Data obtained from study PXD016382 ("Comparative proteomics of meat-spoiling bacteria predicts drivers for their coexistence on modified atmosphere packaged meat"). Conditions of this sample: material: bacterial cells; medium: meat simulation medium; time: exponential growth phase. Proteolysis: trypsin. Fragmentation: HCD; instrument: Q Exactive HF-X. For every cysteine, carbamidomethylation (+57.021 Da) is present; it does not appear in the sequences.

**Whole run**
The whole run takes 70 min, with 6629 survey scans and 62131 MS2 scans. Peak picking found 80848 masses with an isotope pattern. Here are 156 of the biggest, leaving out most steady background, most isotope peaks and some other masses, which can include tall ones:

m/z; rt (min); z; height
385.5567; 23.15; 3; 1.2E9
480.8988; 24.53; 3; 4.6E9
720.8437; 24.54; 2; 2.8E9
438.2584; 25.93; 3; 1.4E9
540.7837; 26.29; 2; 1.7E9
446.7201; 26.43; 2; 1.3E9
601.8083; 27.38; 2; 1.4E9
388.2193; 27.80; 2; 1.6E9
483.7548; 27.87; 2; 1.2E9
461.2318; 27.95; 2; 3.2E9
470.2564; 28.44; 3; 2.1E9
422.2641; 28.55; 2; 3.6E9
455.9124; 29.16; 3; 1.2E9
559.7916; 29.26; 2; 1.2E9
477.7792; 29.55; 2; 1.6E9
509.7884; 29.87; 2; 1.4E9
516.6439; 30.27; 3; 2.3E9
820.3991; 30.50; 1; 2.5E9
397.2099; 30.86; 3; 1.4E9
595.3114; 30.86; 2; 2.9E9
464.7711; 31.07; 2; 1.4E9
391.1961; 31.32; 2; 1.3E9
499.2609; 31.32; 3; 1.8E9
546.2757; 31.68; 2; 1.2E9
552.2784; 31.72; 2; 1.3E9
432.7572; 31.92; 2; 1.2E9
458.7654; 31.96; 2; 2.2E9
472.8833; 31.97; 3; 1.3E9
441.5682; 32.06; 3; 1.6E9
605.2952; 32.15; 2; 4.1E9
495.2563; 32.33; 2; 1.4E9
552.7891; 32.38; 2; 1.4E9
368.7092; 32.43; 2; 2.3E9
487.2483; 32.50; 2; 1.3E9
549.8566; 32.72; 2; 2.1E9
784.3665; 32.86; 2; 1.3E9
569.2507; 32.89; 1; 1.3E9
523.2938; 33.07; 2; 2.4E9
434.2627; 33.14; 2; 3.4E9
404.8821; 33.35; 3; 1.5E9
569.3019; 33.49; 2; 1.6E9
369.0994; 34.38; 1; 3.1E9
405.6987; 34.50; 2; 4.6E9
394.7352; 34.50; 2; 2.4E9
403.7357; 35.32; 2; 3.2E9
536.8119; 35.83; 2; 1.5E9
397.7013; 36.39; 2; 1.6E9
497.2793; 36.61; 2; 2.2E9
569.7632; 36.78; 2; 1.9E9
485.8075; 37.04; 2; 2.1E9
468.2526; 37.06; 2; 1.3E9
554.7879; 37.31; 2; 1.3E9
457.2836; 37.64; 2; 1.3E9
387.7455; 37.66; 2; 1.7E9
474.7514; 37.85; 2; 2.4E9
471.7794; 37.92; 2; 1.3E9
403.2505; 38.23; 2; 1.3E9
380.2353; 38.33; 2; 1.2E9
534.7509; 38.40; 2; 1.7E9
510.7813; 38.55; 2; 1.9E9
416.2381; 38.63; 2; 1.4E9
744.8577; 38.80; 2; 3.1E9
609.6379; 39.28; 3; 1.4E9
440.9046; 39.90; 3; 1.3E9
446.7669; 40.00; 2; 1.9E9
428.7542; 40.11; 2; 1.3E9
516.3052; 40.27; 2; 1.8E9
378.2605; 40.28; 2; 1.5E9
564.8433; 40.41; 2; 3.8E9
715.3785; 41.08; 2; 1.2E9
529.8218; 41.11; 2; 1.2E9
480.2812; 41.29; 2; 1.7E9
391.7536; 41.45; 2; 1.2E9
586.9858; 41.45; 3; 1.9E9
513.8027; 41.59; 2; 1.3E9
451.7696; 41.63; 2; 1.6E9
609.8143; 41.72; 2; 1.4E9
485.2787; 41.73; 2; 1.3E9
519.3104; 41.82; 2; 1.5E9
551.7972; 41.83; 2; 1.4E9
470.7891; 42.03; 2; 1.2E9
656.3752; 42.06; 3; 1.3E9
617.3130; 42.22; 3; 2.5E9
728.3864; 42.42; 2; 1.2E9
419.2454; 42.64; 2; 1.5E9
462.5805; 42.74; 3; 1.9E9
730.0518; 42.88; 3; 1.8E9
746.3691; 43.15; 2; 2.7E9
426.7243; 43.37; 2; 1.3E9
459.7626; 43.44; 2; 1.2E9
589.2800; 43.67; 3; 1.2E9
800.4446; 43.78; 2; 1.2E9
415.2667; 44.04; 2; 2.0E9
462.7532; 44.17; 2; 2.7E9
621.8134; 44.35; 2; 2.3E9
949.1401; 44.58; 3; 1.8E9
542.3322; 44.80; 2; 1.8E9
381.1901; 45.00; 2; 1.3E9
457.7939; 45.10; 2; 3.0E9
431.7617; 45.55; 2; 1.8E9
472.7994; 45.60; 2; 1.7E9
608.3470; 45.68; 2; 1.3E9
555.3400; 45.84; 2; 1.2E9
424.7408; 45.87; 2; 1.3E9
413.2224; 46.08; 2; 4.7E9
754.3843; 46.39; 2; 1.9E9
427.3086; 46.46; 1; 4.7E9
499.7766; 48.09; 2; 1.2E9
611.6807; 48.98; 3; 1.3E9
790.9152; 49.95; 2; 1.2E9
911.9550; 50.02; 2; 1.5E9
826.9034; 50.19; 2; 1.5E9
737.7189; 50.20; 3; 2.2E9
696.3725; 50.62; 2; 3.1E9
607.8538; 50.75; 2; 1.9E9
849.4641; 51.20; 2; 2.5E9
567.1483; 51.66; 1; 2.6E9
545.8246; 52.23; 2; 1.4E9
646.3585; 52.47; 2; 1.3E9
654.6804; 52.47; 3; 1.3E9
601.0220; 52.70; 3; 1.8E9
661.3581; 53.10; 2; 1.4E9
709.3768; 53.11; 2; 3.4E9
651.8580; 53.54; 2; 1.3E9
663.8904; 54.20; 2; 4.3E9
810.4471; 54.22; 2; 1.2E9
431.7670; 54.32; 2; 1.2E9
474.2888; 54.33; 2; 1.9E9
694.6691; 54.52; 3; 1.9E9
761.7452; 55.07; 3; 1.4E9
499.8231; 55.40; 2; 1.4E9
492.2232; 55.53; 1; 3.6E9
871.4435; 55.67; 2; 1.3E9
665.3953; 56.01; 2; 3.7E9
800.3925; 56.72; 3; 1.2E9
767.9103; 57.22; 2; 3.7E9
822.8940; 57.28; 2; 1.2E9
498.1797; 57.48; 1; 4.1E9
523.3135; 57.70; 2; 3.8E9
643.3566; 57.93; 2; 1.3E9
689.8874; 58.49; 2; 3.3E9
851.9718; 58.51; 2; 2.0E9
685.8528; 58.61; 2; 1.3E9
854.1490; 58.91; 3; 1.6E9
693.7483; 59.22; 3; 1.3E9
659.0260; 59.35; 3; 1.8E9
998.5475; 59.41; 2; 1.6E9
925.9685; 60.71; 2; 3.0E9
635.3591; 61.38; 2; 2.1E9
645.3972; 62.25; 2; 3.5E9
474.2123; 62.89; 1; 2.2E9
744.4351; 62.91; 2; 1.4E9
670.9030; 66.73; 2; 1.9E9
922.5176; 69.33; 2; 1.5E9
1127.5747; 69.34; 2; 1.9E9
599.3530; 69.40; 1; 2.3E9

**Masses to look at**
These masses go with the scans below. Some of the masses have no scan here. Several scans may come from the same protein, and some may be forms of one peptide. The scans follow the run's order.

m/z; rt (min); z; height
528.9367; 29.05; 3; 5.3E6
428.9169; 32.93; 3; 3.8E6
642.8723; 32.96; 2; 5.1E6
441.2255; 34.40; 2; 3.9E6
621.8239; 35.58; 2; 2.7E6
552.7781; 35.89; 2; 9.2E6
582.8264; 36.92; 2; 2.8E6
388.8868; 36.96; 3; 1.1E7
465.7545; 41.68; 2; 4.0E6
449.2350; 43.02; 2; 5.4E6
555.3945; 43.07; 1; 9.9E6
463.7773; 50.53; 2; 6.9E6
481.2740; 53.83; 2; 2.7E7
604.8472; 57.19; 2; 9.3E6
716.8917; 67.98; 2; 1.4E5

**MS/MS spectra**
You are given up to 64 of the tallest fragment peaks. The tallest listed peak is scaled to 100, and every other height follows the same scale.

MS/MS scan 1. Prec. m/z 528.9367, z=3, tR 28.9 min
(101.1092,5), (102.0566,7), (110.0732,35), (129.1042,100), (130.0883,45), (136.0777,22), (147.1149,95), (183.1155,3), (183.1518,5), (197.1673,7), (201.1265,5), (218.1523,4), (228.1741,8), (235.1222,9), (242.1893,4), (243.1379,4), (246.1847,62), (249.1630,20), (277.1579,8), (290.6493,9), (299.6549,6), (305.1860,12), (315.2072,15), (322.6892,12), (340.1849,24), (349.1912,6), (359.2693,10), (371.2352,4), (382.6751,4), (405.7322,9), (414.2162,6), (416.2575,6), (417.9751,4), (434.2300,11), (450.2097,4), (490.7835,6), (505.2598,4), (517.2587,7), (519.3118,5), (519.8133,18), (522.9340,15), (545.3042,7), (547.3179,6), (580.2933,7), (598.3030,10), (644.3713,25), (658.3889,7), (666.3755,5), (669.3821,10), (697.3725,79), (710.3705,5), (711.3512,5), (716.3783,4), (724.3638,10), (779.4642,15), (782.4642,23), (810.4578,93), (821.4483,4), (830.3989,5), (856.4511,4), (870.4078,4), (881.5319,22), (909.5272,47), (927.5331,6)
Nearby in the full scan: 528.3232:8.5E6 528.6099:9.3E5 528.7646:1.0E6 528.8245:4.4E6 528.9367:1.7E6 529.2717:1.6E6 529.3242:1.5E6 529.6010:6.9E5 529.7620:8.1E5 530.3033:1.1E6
Peak identities: {"101.1092": "K immonium", "102.0566": "E immonium", "110.0732": "H immonium", "129.1042": "y1-H2O", "130.0883": "y1-NH3", "136.0777": "Y immonium", "147.1149": "y1", "201.1265": "y2-NH3", "218.1523": "y2", "235.1222": "b2", "315.2072": "y3", "382.6751": "b7++", "416.2575": "y4", "517.2587": "b5-H2O", "522.9340": "precursor-H2O+++", "545.3042": "y5", "658.3889": "y6", "724.3638": "y13++", "821.4483": "y7"}
Ranking:
1. HPDGKNDYLETPAK [99%]
Protein: ATP-dependent helicase/nuclease subunit A (addA, A0AAW9JRN0)
Likely also present: REQPSVIVK [z=2] - y2 246.1847, y3 359.2693, b3 414.2162, b5 598.3030, b6 697.3725, b7 810.4578, b8 909.5272

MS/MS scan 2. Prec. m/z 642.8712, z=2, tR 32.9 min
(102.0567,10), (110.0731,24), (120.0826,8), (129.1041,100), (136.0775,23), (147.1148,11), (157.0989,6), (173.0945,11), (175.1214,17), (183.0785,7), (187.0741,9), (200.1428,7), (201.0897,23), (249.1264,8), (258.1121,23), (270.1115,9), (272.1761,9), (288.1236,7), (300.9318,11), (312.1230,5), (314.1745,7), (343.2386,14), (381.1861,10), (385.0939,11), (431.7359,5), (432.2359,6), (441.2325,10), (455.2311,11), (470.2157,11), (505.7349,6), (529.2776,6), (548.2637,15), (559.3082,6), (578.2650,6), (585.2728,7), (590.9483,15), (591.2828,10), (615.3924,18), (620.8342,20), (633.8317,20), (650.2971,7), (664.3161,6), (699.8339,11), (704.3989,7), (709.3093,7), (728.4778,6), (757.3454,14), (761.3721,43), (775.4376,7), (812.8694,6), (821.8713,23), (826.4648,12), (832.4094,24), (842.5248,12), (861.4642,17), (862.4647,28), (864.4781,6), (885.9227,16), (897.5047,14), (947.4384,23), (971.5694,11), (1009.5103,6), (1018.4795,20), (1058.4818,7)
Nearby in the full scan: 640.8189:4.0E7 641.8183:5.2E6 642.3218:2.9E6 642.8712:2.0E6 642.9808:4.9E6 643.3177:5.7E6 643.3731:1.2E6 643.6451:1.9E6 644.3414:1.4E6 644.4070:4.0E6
Peak identities: {"102.0567": "a1", "129.1041": "y1-H2O", "147.1148": "y1", "173.0945": "a2", "183.0785": "b2-H2O", "201.0897": "b2", "314.1745": "b3", "343.2386": "y3", "615.3924": "y6", "728.4778": "y7", "842.5248": "y8", "971.5694": "y9"}
Ranking:
1. EALENISGKPVK [90%]
Protein: ATP-dependent helicase/nuclease subunit A (addA, A0AAW9JRN0)
Likely also present: GVKEDVGSHADAPTLCDR [z=3] - b2 157.0989, y1 175.1214, y5 664.3161, y6 761.3721, y7 832.4094, y8 947.4384, y9 1018.4795

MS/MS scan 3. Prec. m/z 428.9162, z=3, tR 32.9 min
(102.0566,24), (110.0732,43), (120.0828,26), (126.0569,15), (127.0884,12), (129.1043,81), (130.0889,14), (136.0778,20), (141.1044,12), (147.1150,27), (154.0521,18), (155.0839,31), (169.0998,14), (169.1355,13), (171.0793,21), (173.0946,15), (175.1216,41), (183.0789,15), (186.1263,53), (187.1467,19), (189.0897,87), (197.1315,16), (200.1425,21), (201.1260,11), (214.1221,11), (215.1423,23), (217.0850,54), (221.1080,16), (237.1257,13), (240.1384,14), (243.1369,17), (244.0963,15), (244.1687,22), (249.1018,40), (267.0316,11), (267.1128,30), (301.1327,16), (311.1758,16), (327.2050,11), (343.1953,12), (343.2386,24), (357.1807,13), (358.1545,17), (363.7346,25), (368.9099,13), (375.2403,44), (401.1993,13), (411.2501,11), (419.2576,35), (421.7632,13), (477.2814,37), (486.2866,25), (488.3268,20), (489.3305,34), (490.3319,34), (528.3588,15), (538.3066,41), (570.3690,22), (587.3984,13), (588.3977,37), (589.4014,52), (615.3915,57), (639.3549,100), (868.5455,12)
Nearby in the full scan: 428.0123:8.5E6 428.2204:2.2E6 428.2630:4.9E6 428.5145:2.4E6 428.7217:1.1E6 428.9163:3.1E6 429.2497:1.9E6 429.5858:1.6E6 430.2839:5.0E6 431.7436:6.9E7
Same neutral mass as scan 2, at another charge and at about the same time. Recurring here: scan 2's y1, y3 and y6.
Peak identities: {"102.0566": "a1", "129.1043": "y1-H2O", "130.0889": "y1-NH3", "147.1150": "y1", "173.0946": "a2", "183.0789": "b2-H2O", "343.2386": "y3", "421.7632": "y8++", "477.2814": "y9-H2O++", "486.2866": "y9++", "528.3588": "y5", "615.3915": "y6"}
Ranking:
1. EALENISGKPVK [99%]
Protein: ATP-dependent helicase/nuclease subunit A (addA, A0AAW9JRN0)

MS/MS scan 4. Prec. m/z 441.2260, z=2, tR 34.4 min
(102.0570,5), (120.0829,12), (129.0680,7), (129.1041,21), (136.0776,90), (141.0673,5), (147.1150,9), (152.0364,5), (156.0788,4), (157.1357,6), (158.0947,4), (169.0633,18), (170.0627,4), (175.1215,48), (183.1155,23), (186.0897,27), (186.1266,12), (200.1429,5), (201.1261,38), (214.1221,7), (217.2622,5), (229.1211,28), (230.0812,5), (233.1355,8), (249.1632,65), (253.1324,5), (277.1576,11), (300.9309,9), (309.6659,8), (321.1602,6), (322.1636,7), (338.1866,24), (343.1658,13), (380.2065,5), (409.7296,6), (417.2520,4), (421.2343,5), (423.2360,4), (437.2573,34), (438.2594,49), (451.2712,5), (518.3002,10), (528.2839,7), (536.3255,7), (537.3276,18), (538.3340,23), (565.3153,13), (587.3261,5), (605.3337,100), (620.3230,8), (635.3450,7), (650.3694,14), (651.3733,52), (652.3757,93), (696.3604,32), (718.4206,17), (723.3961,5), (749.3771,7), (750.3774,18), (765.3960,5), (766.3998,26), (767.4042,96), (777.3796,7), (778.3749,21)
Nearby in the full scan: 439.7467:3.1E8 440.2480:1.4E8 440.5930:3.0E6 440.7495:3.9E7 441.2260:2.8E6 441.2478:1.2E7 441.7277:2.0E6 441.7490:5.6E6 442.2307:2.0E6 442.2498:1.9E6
Peak identities: {"136.0776": "Y immonium", "158.0947": "a2", "169.0633": "b2-NH3", "175.1215": "y1", "186.0897": "b2", "321.1602": "y2-NH3", "338.1866": "y2", "451.2712": "y3", "565.3153": "y4", "696.3604": "y5"}
Ranking:
1. GQMNLYR [90%]
Protein: ATP-dependent helicase/nuclease subunit A (addA, A0AAW9JRN0)
Likely also present: LDNVVYR [z=2] - b2 229.1211, b3 343.1658, y3 437.2573, y4 536.3255, y5 650.3694, y6 765.3960

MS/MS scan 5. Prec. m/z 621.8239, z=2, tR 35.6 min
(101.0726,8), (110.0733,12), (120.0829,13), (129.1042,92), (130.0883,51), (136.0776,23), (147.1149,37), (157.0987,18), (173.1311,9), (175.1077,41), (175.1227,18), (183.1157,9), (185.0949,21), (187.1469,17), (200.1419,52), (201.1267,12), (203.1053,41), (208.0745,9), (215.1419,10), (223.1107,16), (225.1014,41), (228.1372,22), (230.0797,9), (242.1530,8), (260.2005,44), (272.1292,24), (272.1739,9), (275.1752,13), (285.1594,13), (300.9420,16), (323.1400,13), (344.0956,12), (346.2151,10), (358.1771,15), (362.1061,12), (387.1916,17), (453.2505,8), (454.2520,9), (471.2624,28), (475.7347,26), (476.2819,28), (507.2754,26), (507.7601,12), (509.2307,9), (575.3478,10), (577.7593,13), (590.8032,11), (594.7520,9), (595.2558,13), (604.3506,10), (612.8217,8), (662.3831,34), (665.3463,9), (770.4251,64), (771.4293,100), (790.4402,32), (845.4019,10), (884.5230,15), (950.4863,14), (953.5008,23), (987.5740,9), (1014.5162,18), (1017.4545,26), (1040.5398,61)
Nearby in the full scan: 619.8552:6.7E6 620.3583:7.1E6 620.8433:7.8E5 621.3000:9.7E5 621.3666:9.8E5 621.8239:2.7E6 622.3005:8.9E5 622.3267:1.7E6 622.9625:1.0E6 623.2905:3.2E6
Peak identities: {"101.0726": "Q immonium", "129.1042": "y1-H2O", "130.0883": "y1-NH3", "136.0776": "Y immonium", "147.1149": "y1", "175.1077": "a2", "185.0949": "b2-H2O", "203.1053": "b2", "260.2005": "y2", "272.1292": "b3-H2O", "476.2819": "y4", "575.3478": "y5", "612.8217": "precursor-H2O++", "662.3831": "y6", "790.4402": "y7", "953.5008": "y8", "1040.5398": "y9"}
Ranking:
1. TTSYQSVSEIK [99%]
Protein: ATP-dependent helicase/nuclease subunit A (addA, A0AAW9JRN0)

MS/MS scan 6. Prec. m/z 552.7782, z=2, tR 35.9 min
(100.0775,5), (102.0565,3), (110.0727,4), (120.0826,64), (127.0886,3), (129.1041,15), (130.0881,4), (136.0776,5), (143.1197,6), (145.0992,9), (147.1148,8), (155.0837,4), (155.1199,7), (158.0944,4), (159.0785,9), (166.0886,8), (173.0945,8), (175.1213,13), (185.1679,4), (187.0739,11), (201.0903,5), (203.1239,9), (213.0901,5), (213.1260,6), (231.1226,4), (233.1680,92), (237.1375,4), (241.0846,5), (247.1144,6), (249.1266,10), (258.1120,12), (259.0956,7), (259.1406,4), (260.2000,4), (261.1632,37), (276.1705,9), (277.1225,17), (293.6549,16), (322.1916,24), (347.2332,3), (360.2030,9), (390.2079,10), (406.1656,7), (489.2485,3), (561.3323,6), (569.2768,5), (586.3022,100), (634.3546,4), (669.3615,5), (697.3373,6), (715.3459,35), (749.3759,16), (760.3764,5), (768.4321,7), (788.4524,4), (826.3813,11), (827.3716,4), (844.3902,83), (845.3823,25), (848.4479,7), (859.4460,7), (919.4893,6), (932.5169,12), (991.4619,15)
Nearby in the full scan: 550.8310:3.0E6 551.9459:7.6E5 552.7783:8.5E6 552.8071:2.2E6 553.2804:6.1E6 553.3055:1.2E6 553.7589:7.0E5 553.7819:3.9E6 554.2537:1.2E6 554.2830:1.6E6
Peak identities: {"102.0565": "E immonium", "120.0826": "F immonium", "158.0944": "y1-NH3", "175.1213": "y1", "233.1680": "a2", "241.0846": "int. EE-H2O", "249.1266": "int. FE-CO", "259.0956": "int. EE", "261.1632": "b2", "277.1225": "int. FE", "293.6549": "y5++", "360.2030": "y3", "390.2079": "b3", "406.1656": "int. FEE", "489.2485": "y4", "569.2768": "y5-NH3", "586.3022": "y5", "697.3373": "y6-H2O", "715.3459": "y6", "826.3813": "y7-H2O", "827.3716": "y7-NH3", "844.3902": "y7", "991.4619": "y8"}
Ranking:
1. LFEEPENAR [99%]
Protein: ATP-dependent helicase/nuclease subunit A (addA, A0AAW9JRN0)

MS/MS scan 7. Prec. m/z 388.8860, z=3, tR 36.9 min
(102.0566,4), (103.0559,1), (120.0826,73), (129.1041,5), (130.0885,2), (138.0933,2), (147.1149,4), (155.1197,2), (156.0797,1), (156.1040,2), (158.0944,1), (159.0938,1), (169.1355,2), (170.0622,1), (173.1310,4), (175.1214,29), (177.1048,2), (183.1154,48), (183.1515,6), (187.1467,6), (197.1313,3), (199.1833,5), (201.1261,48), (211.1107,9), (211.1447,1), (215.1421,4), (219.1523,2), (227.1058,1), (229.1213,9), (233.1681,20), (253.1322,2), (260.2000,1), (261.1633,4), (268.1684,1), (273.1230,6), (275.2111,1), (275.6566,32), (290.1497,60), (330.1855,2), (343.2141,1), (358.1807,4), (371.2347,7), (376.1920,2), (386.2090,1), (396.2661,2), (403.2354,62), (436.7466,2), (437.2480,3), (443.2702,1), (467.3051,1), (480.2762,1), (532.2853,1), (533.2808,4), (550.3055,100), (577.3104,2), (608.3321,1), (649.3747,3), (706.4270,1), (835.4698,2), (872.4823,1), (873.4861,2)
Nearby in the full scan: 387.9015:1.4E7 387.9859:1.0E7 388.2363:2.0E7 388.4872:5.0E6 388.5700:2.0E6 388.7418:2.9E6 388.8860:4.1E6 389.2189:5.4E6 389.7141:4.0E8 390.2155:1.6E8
Peak identities: {"158.0944": "y1-NH3", "159.0938": "W immonium", "175.1214": "y1", "343.2141": "y3", "371.2347": "b4", "480.2762": "y4", "608.3321": "y5"}
Ranking:
1. IGSIWQHPAR [90%]
Protein: ATP-dependent helicase/nuclease subunit A (addA, A0AAW9JRN0)

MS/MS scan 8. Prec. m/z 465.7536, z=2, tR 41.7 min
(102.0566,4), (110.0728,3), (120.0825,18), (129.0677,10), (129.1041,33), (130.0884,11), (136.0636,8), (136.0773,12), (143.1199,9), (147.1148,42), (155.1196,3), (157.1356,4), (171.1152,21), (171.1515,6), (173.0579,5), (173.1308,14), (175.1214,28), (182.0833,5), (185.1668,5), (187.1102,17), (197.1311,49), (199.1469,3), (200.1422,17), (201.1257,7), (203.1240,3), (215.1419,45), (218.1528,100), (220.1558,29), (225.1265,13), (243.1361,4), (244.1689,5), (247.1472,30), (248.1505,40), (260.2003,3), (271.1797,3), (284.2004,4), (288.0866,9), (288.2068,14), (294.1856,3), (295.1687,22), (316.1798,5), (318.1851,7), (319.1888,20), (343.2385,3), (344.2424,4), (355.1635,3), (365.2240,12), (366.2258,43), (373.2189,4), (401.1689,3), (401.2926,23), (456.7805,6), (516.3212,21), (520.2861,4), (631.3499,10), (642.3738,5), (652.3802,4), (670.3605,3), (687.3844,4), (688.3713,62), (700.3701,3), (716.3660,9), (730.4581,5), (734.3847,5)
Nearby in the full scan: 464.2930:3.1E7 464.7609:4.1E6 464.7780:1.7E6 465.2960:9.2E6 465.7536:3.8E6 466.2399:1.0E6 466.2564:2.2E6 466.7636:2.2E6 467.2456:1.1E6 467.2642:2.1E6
Peak identities: no assignments
Ranking: no confident match

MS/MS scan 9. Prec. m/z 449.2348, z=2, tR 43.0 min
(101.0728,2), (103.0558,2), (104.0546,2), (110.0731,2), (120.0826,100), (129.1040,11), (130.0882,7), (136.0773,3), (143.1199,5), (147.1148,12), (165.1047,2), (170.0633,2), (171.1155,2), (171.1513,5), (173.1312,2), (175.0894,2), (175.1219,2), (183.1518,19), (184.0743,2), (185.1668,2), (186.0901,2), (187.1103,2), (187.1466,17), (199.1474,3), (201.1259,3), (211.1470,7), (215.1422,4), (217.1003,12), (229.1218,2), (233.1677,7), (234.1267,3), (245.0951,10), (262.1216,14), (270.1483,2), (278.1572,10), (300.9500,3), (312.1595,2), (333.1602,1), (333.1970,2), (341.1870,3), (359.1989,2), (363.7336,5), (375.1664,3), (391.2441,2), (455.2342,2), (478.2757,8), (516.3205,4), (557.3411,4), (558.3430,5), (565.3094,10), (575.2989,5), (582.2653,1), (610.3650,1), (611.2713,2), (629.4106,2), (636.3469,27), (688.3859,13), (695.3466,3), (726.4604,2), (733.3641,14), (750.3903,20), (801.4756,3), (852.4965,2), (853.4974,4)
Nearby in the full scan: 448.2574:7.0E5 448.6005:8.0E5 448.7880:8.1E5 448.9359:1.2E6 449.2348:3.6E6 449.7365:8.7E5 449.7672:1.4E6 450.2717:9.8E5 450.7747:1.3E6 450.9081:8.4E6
Peak identities: {"104.0546": "M immonium", "120.0826": "F immonium", "129.1040": "y1-H2O", "130.0882": "y1-NH3", "147.1148": "y1", "173.1312": "int. SL-CO", "186.0901": "int. NA", "201.1259": "int. SL", "234.1267": "a2", "245.0951": "b2-NH3", "262.1216": "b2", "278.1572": "y2", "333.1602": "b3", "359.1989": "int. ASSL", "391.2441": "y3", "478.2757": "y4", "565.3094": "y5", "636.3469": "y6", "733.3641": "y7-NH3", "750.3903": "y7"}
Ranking:
1. FNASSLMK [99%]
Protein: ATP-dependent helicase/nuclease subunit A (addA, A0AAW9JRN0)

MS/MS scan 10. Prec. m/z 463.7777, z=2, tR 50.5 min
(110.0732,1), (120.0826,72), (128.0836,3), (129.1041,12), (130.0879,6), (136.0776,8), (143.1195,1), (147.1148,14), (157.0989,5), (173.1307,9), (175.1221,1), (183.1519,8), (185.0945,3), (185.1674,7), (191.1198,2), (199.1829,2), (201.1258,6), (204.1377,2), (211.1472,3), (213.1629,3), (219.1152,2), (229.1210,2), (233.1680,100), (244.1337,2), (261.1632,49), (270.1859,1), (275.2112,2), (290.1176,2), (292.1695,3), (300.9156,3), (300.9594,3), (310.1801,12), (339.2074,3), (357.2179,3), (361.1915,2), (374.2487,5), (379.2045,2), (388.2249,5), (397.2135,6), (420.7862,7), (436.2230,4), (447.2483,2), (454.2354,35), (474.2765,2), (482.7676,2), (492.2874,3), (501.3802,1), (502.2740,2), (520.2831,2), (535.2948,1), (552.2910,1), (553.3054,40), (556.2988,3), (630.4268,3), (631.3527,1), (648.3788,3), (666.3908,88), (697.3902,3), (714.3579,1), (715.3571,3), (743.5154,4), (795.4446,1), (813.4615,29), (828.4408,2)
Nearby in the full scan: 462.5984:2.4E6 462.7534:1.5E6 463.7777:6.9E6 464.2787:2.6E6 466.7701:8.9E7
Peak identities: {"120.0826": "F immonium", "129.1041": "y1-H2O", "130.0879": "y1-NH3", "136.0776": "Y immonium", "147.1148": "y1", "157.0989": "int. VG", "185.1674": "int. LV-CO", "213.1629": "int. LV", "233.1680": "a2", "244.1337": "int. VGS", "261.1632": "b2", "270.1859": "int. LVG", "292.1695": "y2-H2O", "310.1801": "y2", "357.2179": "int. LVGS", "374.2487": "b3", "379.2045": "y3-H2O", "397.2135": "y3", "436.2230": "y4-H2O", "454.2354": "y4", "535.2948": "y5-H2O", "553.3054": "y5", "648.3788": "y6-H2O", "666.3908": "y6", "795.4446": "y7-H2O", "813.4615": "y7"}
Ranking:
1. LFLVGSYK [99%]
Protein: ATP-dependent helicase/nuclease subunit A (addA, A0AAW9JRN0)

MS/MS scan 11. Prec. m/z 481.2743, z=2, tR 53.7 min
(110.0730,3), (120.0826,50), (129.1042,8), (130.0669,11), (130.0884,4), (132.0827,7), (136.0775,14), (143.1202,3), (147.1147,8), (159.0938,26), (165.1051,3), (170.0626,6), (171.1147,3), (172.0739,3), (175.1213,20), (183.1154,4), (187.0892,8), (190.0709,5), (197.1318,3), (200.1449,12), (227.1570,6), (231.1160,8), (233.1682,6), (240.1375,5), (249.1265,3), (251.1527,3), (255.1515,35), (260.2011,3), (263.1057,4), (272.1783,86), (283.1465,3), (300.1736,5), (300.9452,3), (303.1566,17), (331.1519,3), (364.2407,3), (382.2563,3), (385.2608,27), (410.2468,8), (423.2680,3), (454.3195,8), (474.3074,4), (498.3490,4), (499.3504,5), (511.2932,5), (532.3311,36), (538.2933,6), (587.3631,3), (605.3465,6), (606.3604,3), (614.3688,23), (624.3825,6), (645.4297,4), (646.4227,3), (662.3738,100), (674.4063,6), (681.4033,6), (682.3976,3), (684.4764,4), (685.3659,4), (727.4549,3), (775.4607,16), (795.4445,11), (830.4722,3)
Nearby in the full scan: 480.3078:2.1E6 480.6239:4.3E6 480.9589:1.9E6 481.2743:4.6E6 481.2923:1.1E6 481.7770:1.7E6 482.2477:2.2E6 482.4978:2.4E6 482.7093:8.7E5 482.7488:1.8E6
Peak identities: {"159.0938": "W immonium", "175.1213": "y1", "272.1783": "a2", "300.1736": "b2", "474.3074": "y4", "605.3465": "y5", "662.3738": "y6", "775.4607": "y7"}
Ranking:
1. WIGMSLVR [99%]
Protein: ATP-dependent helicase/nuclease subunit A (addA, A0AAW9JRN0)

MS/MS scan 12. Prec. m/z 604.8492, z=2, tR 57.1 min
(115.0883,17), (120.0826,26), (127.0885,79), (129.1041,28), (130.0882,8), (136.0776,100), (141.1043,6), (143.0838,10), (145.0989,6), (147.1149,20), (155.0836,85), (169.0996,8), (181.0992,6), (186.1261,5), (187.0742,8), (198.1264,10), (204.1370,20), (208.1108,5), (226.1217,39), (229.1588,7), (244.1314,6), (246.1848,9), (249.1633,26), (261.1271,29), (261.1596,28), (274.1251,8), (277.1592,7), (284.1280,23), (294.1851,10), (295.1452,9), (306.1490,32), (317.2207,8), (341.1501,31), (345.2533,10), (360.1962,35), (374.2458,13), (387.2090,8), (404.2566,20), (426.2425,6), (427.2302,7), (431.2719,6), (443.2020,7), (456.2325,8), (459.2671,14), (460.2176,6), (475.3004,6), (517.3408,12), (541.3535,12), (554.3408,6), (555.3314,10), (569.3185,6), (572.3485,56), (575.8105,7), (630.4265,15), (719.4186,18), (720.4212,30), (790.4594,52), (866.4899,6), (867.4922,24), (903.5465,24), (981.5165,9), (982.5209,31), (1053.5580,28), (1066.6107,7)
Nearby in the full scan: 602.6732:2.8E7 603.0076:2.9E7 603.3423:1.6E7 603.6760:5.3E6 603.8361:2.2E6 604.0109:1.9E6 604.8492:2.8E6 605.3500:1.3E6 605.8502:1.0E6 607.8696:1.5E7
Peak identities: {"115.0883": "a2", "129.1041": "y1-H2O", "130.0882": "y1-NH3", "136.0776": "Y immonium", "143.0838": "b2", "147.1149": "y1", "186.1261": "y2-H2O", "204.1370": "y2", "306.1490": "b3", "317.2207": "y3", "387.2090": "int. LCL", "404.2566": "y4", "517.3408": "y5", "630.4265": "y6", "790.4594": "y7", "903.5465": "y8", "1066.6107": "y9"}
Ranking:
1. AAYLCLLSIGK [99%]
Protein: ATP-dependent helicase/nuclease subunit A (addA, A0AAW9JRN0)

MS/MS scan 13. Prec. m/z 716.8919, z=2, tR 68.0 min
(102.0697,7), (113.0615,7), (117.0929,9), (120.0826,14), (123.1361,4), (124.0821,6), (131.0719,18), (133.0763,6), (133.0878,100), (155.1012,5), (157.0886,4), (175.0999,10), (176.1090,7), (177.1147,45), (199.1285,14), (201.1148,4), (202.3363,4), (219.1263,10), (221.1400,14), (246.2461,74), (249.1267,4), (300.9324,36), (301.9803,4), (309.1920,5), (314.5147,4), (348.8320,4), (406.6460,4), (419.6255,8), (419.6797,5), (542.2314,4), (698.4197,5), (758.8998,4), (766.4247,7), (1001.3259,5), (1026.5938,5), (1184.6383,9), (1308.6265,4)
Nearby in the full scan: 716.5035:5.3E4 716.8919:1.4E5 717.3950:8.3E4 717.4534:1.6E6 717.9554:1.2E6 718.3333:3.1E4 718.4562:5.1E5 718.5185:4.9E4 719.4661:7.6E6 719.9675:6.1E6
Peak identities: no assignments
Ranking: no peptide assigned

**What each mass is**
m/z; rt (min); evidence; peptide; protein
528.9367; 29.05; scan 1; HPDGKNDYLETPAK; addA
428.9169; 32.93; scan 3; EALENISGKPVK; addA
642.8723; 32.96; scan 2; EALENISGKPVK; addA
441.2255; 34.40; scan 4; GQMNLYR; addA
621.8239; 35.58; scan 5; TTSYQSVSEIK; addA
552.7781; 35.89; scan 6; LFEEPENAR; addA
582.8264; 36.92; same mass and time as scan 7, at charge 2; IGSIWQHPAR; addA
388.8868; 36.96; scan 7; IGSIWQHPAR; addA
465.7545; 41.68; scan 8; not assigned; -
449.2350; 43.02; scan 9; FNASSLMK; addA
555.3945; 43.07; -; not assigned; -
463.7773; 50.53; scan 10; LFLVGSYK; addA
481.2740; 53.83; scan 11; WIGMSLVR; addA
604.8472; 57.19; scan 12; AAYLCLLSIGK; addA
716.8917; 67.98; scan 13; not assigned; -

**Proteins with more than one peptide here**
- Scans 1, 2, 3, 4, 5, 6, 7, 9, 10, 11 and 12: 10 peptides of ATP-dependent helicase/nuclease subunit A (addA, A0AAW9JRN0). These scans cover residues 898-905, 931-970, 1035-1045, 1047-1055 and 1227-1256 of its 1262 residues.